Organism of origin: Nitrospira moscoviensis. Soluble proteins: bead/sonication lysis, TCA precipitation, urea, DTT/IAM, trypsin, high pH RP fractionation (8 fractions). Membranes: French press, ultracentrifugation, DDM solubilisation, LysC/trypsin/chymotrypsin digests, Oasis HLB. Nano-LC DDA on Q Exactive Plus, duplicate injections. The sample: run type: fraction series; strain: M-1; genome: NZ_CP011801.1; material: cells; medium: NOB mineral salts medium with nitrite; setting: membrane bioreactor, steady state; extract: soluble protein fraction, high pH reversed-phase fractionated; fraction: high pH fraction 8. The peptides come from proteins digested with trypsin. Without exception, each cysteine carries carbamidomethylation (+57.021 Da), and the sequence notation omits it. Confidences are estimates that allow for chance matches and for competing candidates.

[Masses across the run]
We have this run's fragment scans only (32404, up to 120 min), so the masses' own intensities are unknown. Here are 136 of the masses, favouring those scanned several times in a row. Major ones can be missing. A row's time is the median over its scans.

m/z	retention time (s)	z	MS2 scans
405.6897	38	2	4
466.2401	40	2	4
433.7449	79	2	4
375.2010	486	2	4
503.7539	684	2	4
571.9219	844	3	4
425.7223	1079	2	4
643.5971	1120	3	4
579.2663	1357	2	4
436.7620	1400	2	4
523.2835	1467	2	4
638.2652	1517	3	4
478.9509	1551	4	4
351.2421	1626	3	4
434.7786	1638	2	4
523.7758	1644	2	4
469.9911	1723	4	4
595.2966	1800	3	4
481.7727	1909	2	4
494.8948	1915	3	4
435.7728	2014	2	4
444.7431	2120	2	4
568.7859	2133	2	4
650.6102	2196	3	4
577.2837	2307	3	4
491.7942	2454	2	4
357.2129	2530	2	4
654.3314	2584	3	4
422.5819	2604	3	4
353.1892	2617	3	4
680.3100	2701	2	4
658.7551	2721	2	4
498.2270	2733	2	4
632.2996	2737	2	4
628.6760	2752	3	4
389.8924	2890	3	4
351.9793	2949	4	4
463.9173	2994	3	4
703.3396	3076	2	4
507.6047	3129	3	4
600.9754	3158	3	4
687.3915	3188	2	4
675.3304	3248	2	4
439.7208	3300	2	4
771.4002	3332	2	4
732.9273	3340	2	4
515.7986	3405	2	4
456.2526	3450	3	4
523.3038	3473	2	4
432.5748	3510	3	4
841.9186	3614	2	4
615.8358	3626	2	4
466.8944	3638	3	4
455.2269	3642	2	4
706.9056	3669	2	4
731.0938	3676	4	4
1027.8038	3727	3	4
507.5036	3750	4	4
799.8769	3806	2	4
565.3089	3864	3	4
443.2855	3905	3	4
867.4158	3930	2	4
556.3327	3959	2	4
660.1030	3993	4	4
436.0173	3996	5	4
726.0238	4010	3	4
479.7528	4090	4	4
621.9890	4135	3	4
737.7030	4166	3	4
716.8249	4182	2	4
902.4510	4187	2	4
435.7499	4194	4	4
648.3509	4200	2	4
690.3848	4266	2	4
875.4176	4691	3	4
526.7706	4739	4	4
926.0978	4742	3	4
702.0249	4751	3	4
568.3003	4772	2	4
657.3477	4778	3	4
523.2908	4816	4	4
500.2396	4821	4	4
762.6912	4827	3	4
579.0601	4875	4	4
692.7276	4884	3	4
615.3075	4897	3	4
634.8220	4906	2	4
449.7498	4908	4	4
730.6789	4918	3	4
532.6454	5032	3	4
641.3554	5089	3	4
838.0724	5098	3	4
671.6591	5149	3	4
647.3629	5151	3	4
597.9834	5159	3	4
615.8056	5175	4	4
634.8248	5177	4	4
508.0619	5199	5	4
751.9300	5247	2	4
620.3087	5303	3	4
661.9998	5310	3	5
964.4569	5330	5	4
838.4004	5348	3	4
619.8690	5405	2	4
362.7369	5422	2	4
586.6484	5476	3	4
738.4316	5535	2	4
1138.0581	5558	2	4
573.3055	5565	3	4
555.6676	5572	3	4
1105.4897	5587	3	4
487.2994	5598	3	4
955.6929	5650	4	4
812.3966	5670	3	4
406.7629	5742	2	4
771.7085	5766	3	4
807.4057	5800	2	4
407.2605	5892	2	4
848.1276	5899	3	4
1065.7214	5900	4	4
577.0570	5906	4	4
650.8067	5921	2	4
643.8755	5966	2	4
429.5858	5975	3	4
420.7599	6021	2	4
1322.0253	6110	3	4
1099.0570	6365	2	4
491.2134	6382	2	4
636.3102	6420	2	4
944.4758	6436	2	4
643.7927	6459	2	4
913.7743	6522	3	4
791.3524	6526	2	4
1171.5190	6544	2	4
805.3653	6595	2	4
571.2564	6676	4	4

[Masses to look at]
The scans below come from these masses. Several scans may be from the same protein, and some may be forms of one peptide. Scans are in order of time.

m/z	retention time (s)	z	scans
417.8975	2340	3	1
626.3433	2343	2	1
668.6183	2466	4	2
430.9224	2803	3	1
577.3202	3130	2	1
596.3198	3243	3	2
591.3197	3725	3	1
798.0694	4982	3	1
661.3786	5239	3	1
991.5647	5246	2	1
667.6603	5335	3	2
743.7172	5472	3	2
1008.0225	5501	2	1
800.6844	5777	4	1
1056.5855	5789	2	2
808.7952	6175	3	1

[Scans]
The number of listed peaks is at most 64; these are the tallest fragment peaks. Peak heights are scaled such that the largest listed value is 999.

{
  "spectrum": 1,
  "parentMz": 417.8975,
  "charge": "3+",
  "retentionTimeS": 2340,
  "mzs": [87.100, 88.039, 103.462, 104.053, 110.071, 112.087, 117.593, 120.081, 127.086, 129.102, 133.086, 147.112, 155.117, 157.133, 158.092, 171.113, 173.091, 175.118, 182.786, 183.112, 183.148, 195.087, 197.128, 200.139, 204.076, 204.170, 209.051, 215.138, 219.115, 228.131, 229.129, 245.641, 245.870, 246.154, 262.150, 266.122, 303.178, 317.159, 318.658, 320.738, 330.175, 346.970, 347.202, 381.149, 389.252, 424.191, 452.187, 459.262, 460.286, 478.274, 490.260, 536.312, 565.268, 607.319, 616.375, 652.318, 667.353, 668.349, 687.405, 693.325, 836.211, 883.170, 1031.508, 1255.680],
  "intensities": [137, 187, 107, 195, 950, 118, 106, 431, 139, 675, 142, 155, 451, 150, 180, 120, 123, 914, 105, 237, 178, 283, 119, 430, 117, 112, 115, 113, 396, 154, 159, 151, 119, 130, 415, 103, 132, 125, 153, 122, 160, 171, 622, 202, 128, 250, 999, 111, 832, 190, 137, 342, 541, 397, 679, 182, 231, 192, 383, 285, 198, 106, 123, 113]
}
Match: HGADAIAGVITAR
Confidence: 99%
Fragment assignments: 88.039 imm. D | 110.071 imm. H | 112.087 imm. R-NH3 | 158.092 y1-NH3 | 173.091 int. TA | 175.118 y1 | 195.087 b2 | 197.128 int. IT-H2O | 215.138 int. IT | 228.131 int. AGV | 229.129 y2-NH3 | 246.154 y2 | 266.122 b3 | 318.658 b7²⁺ | 330.175 y3-NH3 | 347.202 y3 | 381.149 b4 | 424.191 a5 | 452.187 b5 | 460.286 y4 | 565.268 b6 | 616.375 y6 | 687.405 y7 | 693.325 b8

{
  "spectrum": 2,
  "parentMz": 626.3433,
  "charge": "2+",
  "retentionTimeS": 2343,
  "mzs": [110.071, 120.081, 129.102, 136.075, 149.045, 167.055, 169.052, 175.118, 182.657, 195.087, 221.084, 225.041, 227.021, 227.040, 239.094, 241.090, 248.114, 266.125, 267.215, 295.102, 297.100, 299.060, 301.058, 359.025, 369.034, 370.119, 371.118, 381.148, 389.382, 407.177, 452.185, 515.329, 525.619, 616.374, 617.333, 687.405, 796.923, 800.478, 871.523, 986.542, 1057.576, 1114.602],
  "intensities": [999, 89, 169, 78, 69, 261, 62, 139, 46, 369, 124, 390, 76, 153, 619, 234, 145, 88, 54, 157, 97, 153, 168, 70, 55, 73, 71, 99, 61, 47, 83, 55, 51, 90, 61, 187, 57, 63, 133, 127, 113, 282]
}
Same neutral mass as scan 1, at another charge and at about the same time. The peaks in common include that scan's b2, b3, b4, b5, y1, y6 and y7.
Match: HGADAIAGVITAR
Confidence: 99%
Fragment assignments: 110.071 imm. H | 175.118 y1 | 195.087 b2 | 248.114 b3-H2O | 266.125 b3 | 381.148 b4 | 452.185 b5 | 616.374 y6 | 617.333 parent-H2O²⁺ | 687.405 y7 | 800.478 y8 | 871.523 y9 | 986.542 y10 | 1057.576 y11 | 1114.602 y12

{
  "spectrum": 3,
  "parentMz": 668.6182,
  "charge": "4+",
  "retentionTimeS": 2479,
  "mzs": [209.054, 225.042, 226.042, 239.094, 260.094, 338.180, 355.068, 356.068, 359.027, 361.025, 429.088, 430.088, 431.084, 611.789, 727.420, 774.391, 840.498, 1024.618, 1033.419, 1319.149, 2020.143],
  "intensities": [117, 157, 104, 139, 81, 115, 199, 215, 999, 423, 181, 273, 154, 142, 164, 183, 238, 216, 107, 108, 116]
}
Match: TVHASPNTHHASPPLVAIIGRPNVGK selected as M+1
Confidence: 60%
Fragment assignments: 338.180 b3 | 611.789 b12-H2O²⁺ | 727.420 y7 | 840.498 y8 | 1024.618 y10

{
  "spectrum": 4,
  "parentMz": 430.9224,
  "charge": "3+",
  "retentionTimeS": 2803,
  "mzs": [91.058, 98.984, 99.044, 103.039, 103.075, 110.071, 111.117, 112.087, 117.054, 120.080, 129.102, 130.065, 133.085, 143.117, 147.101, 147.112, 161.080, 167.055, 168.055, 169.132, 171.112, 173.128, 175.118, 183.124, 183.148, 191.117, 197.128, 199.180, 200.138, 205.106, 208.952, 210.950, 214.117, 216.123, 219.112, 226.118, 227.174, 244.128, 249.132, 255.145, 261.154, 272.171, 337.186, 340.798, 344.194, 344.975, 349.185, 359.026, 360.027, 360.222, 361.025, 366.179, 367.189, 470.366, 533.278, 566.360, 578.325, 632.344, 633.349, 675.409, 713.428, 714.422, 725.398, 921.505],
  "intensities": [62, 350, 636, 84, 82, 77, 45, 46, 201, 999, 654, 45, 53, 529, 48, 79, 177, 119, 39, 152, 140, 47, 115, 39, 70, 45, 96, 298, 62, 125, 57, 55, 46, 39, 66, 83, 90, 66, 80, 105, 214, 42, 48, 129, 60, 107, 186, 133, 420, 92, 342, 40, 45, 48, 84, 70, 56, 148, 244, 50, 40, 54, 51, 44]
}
Match: GIAKPVFFAVNK
Confidence: 99%
Fragment assignments: 120.080 imm. F | 129.102 y1-H2O | 143.117 a2 | 147.112 y1 | 171.112 b2 | 244.128 y2-NH3 | 261.154 y2 | 344.194 int. PVF | 360.222 y3 | 366.179 int. FFA | 566.360 b6 | 578.325 y5 | 713.428 b7 | 725.398 y6 | 921.505 y8

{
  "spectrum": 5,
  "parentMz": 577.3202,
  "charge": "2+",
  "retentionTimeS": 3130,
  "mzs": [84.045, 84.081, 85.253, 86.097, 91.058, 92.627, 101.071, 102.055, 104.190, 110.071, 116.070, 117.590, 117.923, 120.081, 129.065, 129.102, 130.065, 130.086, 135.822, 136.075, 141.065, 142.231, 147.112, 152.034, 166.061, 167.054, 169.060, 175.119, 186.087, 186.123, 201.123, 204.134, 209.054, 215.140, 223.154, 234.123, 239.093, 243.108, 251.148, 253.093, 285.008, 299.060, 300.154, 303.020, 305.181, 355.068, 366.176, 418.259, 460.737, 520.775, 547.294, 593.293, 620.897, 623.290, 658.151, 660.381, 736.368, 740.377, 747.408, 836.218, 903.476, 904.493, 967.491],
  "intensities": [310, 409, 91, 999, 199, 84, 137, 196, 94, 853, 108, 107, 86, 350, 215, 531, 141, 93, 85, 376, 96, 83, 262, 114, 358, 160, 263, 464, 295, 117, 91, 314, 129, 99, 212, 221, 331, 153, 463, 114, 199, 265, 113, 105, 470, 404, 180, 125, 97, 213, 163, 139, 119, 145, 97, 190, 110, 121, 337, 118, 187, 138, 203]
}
Match: LHDLAWITGK
Confidence: 99%
Fragment assignments: 84.081 imm. K-NH3 | 86.097 imm. L/I | 110.071 imm. H | 129.102 y1-H2O | 130.086 y1-NH3 | 147.112 y1 | 186.123 y2-H2O | 204.134 y2 | 223.154 a2 | 251.148 b2 | 300.154 int. DLA | 305.181 y3 | 366.176 b3 | 418.259 y4 | 520.775 y9²⁺ | 736.368 b6 | 903.476 y8
Probable second peptide in the scan: GQGYSLMQLR (2+), giving 175.119 y1 | 186.087 b2 | 243.108 b3 | 547.294 y4 | 660.381 y5 | 747.408 y6 | 967.491 y8

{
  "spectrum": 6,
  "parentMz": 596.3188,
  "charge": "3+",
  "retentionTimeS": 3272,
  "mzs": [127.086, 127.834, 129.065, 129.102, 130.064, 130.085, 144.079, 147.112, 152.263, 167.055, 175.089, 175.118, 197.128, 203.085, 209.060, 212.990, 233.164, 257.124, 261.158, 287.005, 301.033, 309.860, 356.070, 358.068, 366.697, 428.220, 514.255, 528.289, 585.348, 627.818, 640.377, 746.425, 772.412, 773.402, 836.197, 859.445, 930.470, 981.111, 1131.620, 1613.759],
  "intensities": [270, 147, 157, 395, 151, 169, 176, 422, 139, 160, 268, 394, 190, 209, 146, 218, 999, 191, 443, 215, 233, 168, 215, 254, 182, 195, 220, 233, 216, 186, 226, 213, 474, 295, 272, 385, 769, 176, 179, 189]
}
Match: RPFALM(ox)MGQVLVHSGK
Confidence: 85%
Fragment assignments: 129.102 y1-H2O | 130.085 y1-NH3 | 147.112 y1 | 366.697 b6²⁺ | 428.220 y4 | 528.289 y10²⁺ | 585.348 b5 | 640.377 y6

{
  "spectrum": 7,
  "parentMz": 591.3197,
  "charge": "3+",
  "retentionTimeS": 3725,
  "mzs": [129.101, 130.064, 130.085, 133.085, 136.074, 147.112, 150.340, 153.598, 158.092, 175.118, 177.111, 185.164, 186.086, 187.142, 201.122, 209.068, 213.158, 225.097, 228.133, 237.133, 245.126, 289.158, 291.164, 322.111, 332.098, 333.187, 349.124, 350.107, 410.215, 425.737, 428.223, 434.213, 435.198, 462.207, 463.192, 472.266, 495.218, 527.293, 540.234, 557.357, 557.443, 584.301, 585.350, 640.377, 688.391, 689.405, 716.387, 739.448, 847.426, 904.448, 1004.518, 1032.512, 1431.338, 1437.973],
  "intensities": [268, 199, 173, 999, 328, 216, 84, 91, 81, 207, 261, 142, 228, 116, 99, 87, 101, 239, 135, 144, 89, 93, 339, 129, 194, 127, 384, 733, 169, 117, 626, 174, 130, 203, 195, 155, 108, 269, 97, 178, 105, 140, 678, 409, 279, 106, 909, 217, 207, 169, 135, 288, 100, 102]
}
Match: RPFALMMGQVLVHSGK selected as M+1
Confidence: 99%
Fragment assignments: 129.101 y1-H2O | 130.085 y1-NH3 | 147.112 y1 | 158.092 int. GQ-CO | 185.164 int. VL-CO | 186.086 int. GQ | 201.122 b3²⁺ | 213.158 int. VL | 225.097 int. HS | 228.133 int. QV | 237.133 b2-NH3 | 245.126 int. PF | 291.164 y3 | 410.215 y4-H2O | 425.737 y8-NH3²⁺ | 428.223 y4 | 472.266 b4 | 527.293 y5 | 557.357 a5 | 585.350 b5 | 640.377 y6 | 688.391 a6 | 716.387 b6 | 739.448 y7 | 847.426 b7 | 904.448 b8 | 1004.518 a9 | 1032.512 b9

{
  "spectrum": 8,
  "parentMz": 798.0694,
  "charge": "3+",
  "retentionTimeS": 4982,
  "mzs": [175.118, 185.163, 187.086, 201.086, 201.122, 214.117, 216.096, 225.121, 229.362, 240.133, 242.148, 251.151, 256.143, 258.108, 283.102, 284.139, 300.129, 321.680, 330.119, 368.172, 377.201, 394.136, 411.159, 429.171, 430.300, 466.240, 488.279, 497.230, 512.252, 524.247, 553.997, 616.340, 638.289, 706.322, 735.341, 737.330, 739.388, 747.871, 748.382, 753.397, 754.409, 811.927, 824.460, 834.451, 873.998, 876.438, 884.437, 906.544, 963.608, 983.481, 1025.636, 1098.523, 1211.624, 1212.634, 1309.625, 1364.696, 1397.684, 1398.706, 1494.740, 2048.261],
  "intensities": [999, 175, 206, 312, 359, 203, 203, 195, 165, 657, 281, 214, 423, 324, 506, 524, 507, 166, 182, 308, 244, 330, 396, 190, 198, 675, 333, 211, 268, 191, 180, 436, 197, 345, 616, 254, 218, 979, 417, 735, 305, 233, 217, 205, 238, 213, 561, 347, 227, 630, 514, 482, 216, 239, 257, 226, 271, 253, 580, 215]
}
Match: EGNQLVEKPWLDVMHQVVDR
Confidence: 99%
Fragment assignments: 175.118 y1 | 283.102 b3-H2O | 300.129 int. GNQ | 368.172 int. VMH | 377.201 y6²⁺ | 411.159 b4-H2O | 429.171 b4 | 488.279 y4 | 524.247 b5-H2O | 616.340 y5 | 747.871 y12²⁺ | 753.397 y6 | 811.927 y13²⁺ | 876.438 y14²⁺ | 884.437 y7 | 1098.523 y9 | 1211.624 y10 | 1212.634 y10 M+1 | 1397.684 y11 | 1494.740 y12

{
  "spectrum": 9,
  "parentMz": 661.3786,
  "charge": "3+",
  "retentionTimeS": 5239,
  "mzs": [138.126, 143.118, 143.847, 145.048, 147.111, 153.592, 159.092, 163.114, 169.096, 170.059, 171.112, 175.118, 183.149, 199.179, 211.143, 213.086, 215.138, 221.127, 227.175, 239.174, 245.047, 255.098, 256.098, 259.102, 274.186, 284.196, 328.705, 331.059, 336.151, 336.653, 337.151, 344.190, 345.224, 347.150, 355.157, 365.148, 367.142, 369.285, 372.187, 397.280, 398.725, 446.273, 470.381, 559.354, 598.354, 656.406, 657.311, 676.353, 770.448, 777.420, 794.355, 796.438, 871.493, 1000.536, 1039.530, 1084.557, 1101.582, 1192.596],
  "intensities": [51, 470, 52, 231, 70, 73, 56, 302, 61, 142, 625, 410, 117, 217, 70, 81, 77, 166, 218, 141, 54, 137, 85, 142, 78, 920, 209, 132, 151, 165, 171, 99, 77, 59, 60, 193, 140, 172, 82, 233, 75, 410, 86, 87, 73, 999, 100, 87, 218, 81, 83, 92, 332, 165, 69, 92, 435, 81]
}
Match: AVLLIGSNITETNPLTAVR
Confidence: 99%
Fragment assignments: 143.118 a2 | 171.112 b2 | 175.118 y1 | 183.149 int. PL-CO | 199.179 int. LL-CO | 211.143 int. PL | 215.138 int. IT | 227.175 int. LL | 259.102 int. GSN | 274.186 y2 | 284.196 b3 | 328.705 y6²⁺ | 345.224 y3 | 369.285 a4 | 372.187 int. IGSN | 397.280 b4 | 446.273 y4 | 559.354 y5 | 656.406 y6 | 770.448 y7 | 871.493 y8 | 1000.536 y9 | 1084.557 y10-NH3 | 1101.582 y10

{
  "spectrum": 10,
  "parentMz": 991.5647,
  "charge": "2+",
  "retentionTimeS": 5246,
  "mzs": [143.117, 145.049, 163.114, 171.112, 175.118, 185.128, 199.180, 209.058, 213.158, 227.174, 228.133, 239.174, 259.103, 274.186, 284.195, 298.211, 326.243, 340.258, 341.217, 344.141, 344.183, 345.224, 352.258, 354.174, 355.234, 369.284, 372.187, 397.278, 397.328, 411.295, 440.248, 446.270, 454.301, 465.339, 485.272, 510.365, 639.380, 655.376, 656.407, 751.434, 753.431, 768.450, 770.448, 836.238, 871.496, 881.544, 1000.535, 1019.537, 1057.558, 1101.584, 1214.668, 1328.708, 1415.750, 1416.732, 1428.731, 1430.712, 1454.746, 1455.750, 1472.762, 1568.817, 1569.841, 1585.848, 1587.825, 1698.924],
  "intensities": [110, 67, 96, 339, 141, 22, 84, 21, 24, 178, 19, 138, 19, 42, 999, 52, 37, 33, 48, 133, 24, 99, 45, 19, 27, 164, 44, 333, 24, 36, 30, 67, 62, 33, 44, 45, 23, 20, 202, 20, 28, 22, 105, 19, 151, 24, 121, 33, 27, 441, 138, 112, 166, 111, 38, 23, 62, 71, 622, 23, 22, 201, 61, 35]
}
The same neutral mass as scan 9, at another charge and at about the same time. Recurring here: that scan's y2, y3, y4, y6, y7, y8, y9 and y10.
Match: AVLLIGSNITETNPLTAVR
Confidence: 99%
Fragment assignments: 143.117 a2 | 171.112 b2 | 175.118 y1 | 199.180 int. LL-CO | 213.158 int. VL | 227.174 int. LL | 228.133 int. NI | 259.103 int. GSN | 274.186 y2 | 284.195 b3 | 326.243 int. VLL | 340.258 int. LLI | 345.224 y3 | 369.284 a4 | 372.187 int. IGSN | 397.278 b4 | 446.270 y4 | 510.365 b5 | 639.380 y6-NH3 | 656.407 y6 | 751.434 b8-NH3 | 770.448 y7 | 871.496 y8 | 881.544 b9 | 1000.535 y9 | 1101.584 y10 | 1214.668 y11 | 1328.708 y12 | 1415.750 y13 | 1454.746 y14-H2O | 1455.750 y14-H2O M+1 | 1472.762 y14 | 1568.817 y15-NH3 | 1585.848 y15 | 1698.924 y16

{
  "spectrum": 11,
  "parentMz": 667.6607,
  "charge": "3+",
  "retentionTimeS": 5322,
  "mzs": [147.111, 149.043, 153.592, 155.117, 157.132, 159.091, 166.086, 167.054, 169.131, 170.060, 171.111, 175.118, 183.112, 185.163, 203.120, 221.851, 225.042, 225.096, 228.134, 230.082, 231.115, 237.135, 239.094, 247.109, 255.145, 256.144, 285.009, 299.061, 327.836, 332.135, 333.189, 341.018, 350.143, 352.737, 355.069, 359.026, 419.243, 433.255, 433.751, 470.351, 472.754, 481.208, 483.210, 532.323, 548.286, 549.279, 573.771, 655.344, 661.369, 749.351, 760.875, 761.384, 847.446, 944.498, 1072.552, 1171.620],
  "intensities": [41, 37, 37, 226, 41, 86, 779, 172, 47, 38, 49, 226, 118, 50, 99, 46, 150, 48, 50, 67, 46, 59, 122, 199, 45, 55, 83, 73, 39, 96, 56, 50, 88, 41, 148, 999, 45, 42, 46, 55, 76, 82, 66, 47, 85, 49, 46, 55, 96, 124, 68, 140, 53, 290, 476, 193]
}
Match: not identified

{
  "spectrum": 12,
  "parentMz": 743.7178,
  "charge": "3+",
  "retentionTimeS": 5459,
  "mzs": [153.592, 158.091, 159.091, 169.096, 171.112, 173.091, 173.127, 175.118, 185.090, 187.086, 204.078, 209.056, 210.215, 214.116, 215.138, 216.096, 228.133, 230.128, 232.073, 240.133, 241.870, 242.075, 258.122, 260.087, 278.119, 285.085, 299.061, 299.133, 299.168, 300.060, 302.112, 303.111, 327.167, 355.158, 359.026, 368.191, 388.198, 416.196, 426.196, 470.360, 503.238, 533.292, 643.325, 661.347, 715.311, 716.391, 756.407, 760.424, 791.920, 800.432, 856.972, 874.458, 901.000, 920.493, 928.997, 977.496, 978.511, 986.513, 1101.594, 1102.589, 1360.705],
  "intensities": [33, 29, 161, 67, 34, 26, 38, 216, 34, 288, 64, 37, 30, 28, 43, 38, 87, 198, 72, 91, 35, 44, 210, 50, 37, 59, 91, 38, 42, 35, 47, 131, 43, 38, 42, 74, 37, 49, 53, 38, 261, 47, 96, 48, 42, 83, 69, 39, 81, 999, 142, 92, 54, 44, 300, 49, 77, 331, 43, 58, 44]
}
Match: AWDGSLPAAQSGASLMEILRR
Confidence: 90%
Fragment assignments: 158.091 y1-NH3 | 159.091 imm. W | 169.096 int. PA | 175.118 y1 | 216.096 int. QS | 230.128 a2 | 240.133 int. PAA | 242.075 int. DGS-H2O | 258.122 b2 | 260.087 int. DGS | 302.112 int. WD | 368.191 int. PAAQ | 716.391 y13²⁺ | 791.920 y15-NH3²⁺ | 800.432 y15²⁺ | 856.972 y16²⁺ | 920.493 y18-NH3²⁺ | 928.997 y18²⁺ | 986.513 y19²⁺

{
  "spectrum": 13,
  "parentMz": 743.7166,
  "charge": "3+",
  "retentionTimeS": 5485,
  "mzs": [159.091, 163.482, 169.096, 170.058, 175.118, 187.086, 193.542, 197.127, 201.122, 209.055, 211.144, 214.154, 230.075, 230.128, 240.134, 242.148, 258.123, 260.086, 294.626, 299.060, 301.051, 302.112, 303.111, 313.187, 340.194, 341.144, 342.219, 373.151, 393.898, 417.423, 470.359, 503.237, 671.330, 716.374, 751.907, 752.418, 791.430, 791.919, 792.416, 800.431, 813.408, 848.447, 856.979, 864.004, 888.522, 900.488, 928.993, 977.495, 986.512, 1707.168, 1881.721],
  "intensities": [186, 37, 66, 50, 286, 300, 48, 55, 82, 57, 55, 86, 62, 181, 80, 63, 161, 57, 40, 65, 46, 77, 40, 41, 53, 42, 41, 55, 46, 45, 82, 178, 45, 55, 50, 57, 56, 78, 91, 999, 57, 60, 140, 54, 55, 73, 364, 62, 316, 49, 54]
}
Same precursor as scan 12 and at about the same time. Shared peaks include that scan's b2, y1, y15²⁺, y16²⁺, y18²⁺ and y19²⁺.
Match: AWDGSLPAAQSGASLMEILRR
Confidence: 90%
Fragment assignments: 159.091 imm. W | 169.096 int. PA | 175.118 y1 | 201.122 int. SL | 211.144 int. LP | 230.128 a2 | 240.134 int. PAA | 258.123 b2 | 260.086 int. DGS | 302.112 int. WD | 373.151 b3 | 751.907 y14²⁺ | 791.430 y15-H2O²⁺ | 791.919 y15-NH3²⁺ | 792.416 y15-NH3²⁺ M+1 | 800.431 y15²⁺ | 856.979 y16²⁺ | 900.488 y17²⁺ | 928.993 y18²⁺ | 986.512 y19²⁺

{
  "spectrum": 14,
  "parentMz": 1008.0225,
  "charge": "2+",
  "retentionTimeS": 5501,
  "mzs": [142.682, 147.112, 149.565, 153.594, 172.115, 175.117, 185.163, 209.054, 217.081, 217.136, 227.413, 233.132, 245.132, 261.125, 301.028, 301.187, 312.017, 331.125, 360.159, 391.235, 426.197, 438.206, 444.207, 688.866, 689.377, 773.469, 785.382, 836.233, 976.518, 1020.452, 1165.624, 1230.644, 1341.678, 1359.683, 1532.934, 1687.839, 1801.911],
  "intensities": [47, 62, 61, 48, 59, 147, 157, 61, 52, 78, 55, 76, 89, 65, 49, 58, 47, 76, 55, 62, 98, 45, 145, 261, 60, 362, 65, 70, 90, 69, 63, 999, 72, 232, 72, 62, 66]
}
Match: LVDTGGLEPSASDGMLALIR
Confidence: 90%
Fragment assignments: 175.117 y1 | 185.163 a2 | 217.081 int. DT | 217.136 int. ML-CO | 245.132 int. ML | 773.469 y7 | 1230.644 y12 | 1341.678 y13-H2O | 1359.683 y13 | 1687.839 y17

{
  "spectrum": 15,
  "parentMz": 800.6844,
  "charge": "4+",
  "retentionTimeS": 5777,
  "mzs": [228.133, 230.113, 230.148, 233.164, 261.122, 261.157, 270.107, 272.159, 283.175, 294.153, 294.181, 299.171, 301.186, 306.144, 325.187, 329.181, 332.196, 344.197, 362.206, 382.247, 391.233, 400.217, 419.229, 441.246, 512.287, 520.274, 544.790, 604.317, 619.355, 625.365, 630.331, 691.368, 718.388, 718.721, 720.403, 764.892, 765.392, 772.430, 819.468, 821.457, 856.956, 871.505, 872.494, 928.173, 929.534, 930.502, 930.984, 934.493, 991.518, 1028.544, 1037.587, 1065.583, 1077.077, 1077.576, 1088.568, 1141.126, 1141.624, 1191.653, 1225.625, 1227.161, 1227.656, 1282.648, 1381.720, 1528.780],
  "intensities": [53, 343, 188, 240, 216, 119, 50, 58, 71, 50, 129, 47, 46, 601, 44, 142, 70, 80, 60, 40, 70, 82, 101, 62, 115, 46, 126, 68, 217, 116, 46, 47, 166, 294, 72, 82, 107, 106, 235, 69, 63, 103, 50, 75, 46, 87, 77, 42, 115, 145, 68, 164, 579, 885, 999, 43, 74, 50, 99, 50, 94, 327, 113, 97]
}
Match: SAFITQVATKPPVFALFVGHPGDVTPAYLR
Confidence: 99%
Fragment assignments: 228.133 int. QV | 230.113 int. TQ | 230.148 int. TK | 233.164 int. FI-CO | 261.157 int. FI | 270.107 int. PGD | 272.159 int. VAT | 283.175 int. ATK-H2O | 294.153 int. VGH | 294.181 int. PPV | 299.171 int. QVA | 301.186 int. ATK | 306.144 b3 | 329.181 int. TQV | 332.196 int. AFI | 344.197 int. PVF | 362.206 int. FIT | 391.233 a4 | 400.217 int. TQVA | 419.229 b4 | 441.246 int. PPVF | 512.287 int. PPVFA | 520.274 b5 | 544.790 y10²⁺ | 604.317 y11-H2O²⁺ | 619.355 y5 | 625.365 int. PPVFAL | 630.331 b6-H2O | 691.368 y13²⁺ | 718.388 y20³⁺ | 718.721 y20³⁺ M+1 | 720.403 y6 | 764.892 y14²⁺ | 765.392 y14²⁺ M+1 | 819.468 y7 | 856.956 y16²⁺ | 930.502 y17²⁺ | 934.493 y8 | 991.518 y9 | 1028.544 y19²⁺ | 1077.077 y20²⁺ | 1077.576 y20²⁺ M+1 | 1088.568 y10 | 1141.126 y21²⁺ | 1141.624 y21²⁺ M+1 | 1191.653 y22²⁺ | 1225.625 y11 | 1227.161 y23²⁺ | 1227.656 y23²⁺ M+1 | 1282.648 y12 | 1381.720 y13 | 1528.780 y14

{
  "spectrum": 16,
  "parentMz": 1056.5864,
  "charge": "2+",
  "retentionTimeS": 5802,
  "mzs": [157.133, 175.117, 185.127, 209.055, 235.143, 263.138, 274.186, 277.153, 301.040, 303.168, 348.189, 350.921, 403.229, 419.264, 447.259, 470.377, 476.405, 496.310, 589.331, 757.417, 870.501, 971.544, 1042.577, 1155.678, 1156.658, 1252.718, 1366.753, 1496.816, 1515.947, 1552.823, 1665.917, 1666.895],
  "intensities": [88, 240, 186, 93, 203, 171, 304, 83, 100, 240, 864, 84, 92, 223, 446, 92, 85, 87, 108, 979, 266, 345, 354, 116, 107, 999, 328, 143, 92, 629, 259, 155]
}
Match: ALYVIGENPLATLPASVEVR
Confidence: 99%
Fragment assignments: 157.133 a2 | 175.117 y1 | 185.127 b2 | 235.143 int. YV-CO | 263.138 int. YV | 274.186 y2 | 277.153 int. LY | 348.189 b3 | 403.229 y3 | 419.264 a4 | 447.259 b4 | 496.310 int. PLATL | 589.331 y5 | 757.417 y7 | 870.501 y8 | 971.544 y9 | 1042.577 y10 | 1155.678 y11 | 1252.718 y12 | 1366.753 y13 | 1552.823 y15 | 1665.917 y16

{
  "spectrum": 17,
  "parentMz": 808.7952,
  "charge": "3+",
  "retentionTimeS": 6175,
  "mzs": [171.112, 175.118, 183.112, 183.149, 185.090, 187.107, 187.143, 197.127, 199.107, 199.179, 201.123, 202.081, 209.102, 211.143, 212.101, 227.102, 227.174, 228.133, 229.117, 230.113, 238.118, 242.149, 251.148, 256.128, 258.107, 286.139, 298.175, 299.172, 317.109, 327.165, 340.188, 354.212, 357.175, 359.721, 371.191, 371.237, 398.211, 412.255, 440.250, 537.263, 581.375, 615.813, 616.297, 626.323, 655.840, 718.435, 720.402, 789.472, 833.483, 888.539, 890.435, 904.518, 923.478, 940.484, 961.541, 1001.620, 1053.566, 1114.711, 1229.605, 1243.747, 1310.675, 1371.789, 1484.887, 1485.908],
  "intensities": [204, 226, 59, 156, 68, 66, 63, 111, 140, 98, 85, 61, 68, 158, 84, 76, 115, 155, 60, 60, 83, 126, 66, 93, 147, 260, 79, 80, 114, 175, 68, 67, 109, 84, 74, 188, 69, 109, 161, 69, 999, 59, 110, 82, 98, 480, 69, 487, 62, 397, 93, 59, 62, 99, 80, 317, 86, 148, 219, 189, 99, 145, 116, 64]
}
Match: IPTGALNSWLQELLVAHPLPVR
Confidence: 99%
Fragment assignments: 171.112 int. VA | 175.118 y1 | 183.149 a2 | 197.127 int. PV | 199.107 int. PT | 199.179 int. LL-CO | 202.081 int. NS | 209.102 int. AH | 211.143 b2 | 212.101 int. TGA-H2O | 227.174 int. LL | 228.133 int. LN | 230.113 int. TGA | 238.118 int. PTG-H2O | 242.149 int. LQ | 256.128 int. PTG | 258.107 int. QE | 299.172 int. ALN | 327.165 int. PTGA | 354.212 y3-NH3 | 359.721 y6²⁺ | 371.191 int. LQE | 371.237 y3 | 412.255 a5 | 440.250 b5 | 581.375 y5 | 718.435 y6 | 789.472 y7 | 888.539 y8 | 940.484 b9 | 1001.620 y9 | 1053.566 b10 | 1114.711 y10 | 1243.747 y11 | 1310.675 b12 | 1484.887 y13

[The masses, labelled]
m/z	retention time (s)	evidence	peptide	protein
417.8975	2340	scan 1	HGADAIAGVITAR	Putative NADH-quinone oxidoreductase, subunit G (A0A0K2G6N0)
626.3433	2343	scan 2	HGADAIAGVITAR	Putative NADH-quinone oxidoreductase, subunit G (A0A0K2G6N0)
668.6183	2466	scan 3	TVHASPNTHHASPPLVAIIGRPNVGK selected as M+1 (uncertain)	der, if the peptide is right
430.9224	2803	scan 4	GIAKPVFFAVNK	der
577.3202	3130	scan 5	LHDLAWITGK	Putative NADH-quinone oxidoreductase, subunit G (A0A0K2G6N0)
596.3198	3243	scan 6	RPFALM(ox)MGQVLVHSGK	Putative NADH-quinone oxidoreductase, subunit G (A0A0K2G6N0)
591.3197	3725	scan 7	RPFALMMGQVLVHSGK selected as M+1	Putative NADH-quinone oxidoreductase, subunit G (A0A0K2G6N0)
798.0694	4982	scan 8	EGNQLVEKPWLDVMHQVVDR	Putative NADH-quinone oxidoreductase, subunit G (A0A0K2G6N0)
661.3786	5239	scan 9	AVLLIGSNITETNPLTAVR	Putative NADH-quinone oxidoreductase, subunit G (A0A0K2G6N0)
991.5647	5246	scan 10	AVLLIGSNITETNPLTAVR	Putative NADH-quinone oxidoreductase, subunit G (A0A0K2G6N0)
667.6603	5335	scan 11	unknown	-
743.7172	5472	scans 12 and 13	AWDGSLPAAQSGASLMEILRR	Putative NADH-quinone oxidoreductase, subunit G (A0A0K2G6N0)
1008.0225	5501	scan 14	LVDTGGLEPSASDGMLALIR	der
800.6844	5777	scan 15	SAFITQVATKPPVFALFVGHPGDVTPAYLR	der
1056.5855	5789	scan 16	ALYVIGENPLATLPASVEVR	Putative NADH-quinone oxidoreductase, subunit G (A0A0K2G6N0)
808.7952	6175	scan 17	IPTGALNSWLQELLVAHPLPVR	der

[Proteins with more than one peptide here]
- Scans 1, 2, 5, 6, 7, 8, 9, 10, 12, 13 and 16: 7 peptides of Putative NADH-quinone oxidoreductase, subunit G (NITMOv2_0163, A0A0K2G6N0). These scans cover residues 303-322, 330-342, 400-418, 544-553, 601-621, 629-648 and 784-799 of its 901 residues.
- Scans 4, 14, 15 and 17: 4 peptides of GTPase Der (der, A0A0K2GJ36). These scans cover residues 66-85, 121-132, 366-387 and 397-426 of its 450 residues. Scan 3 may belong here too.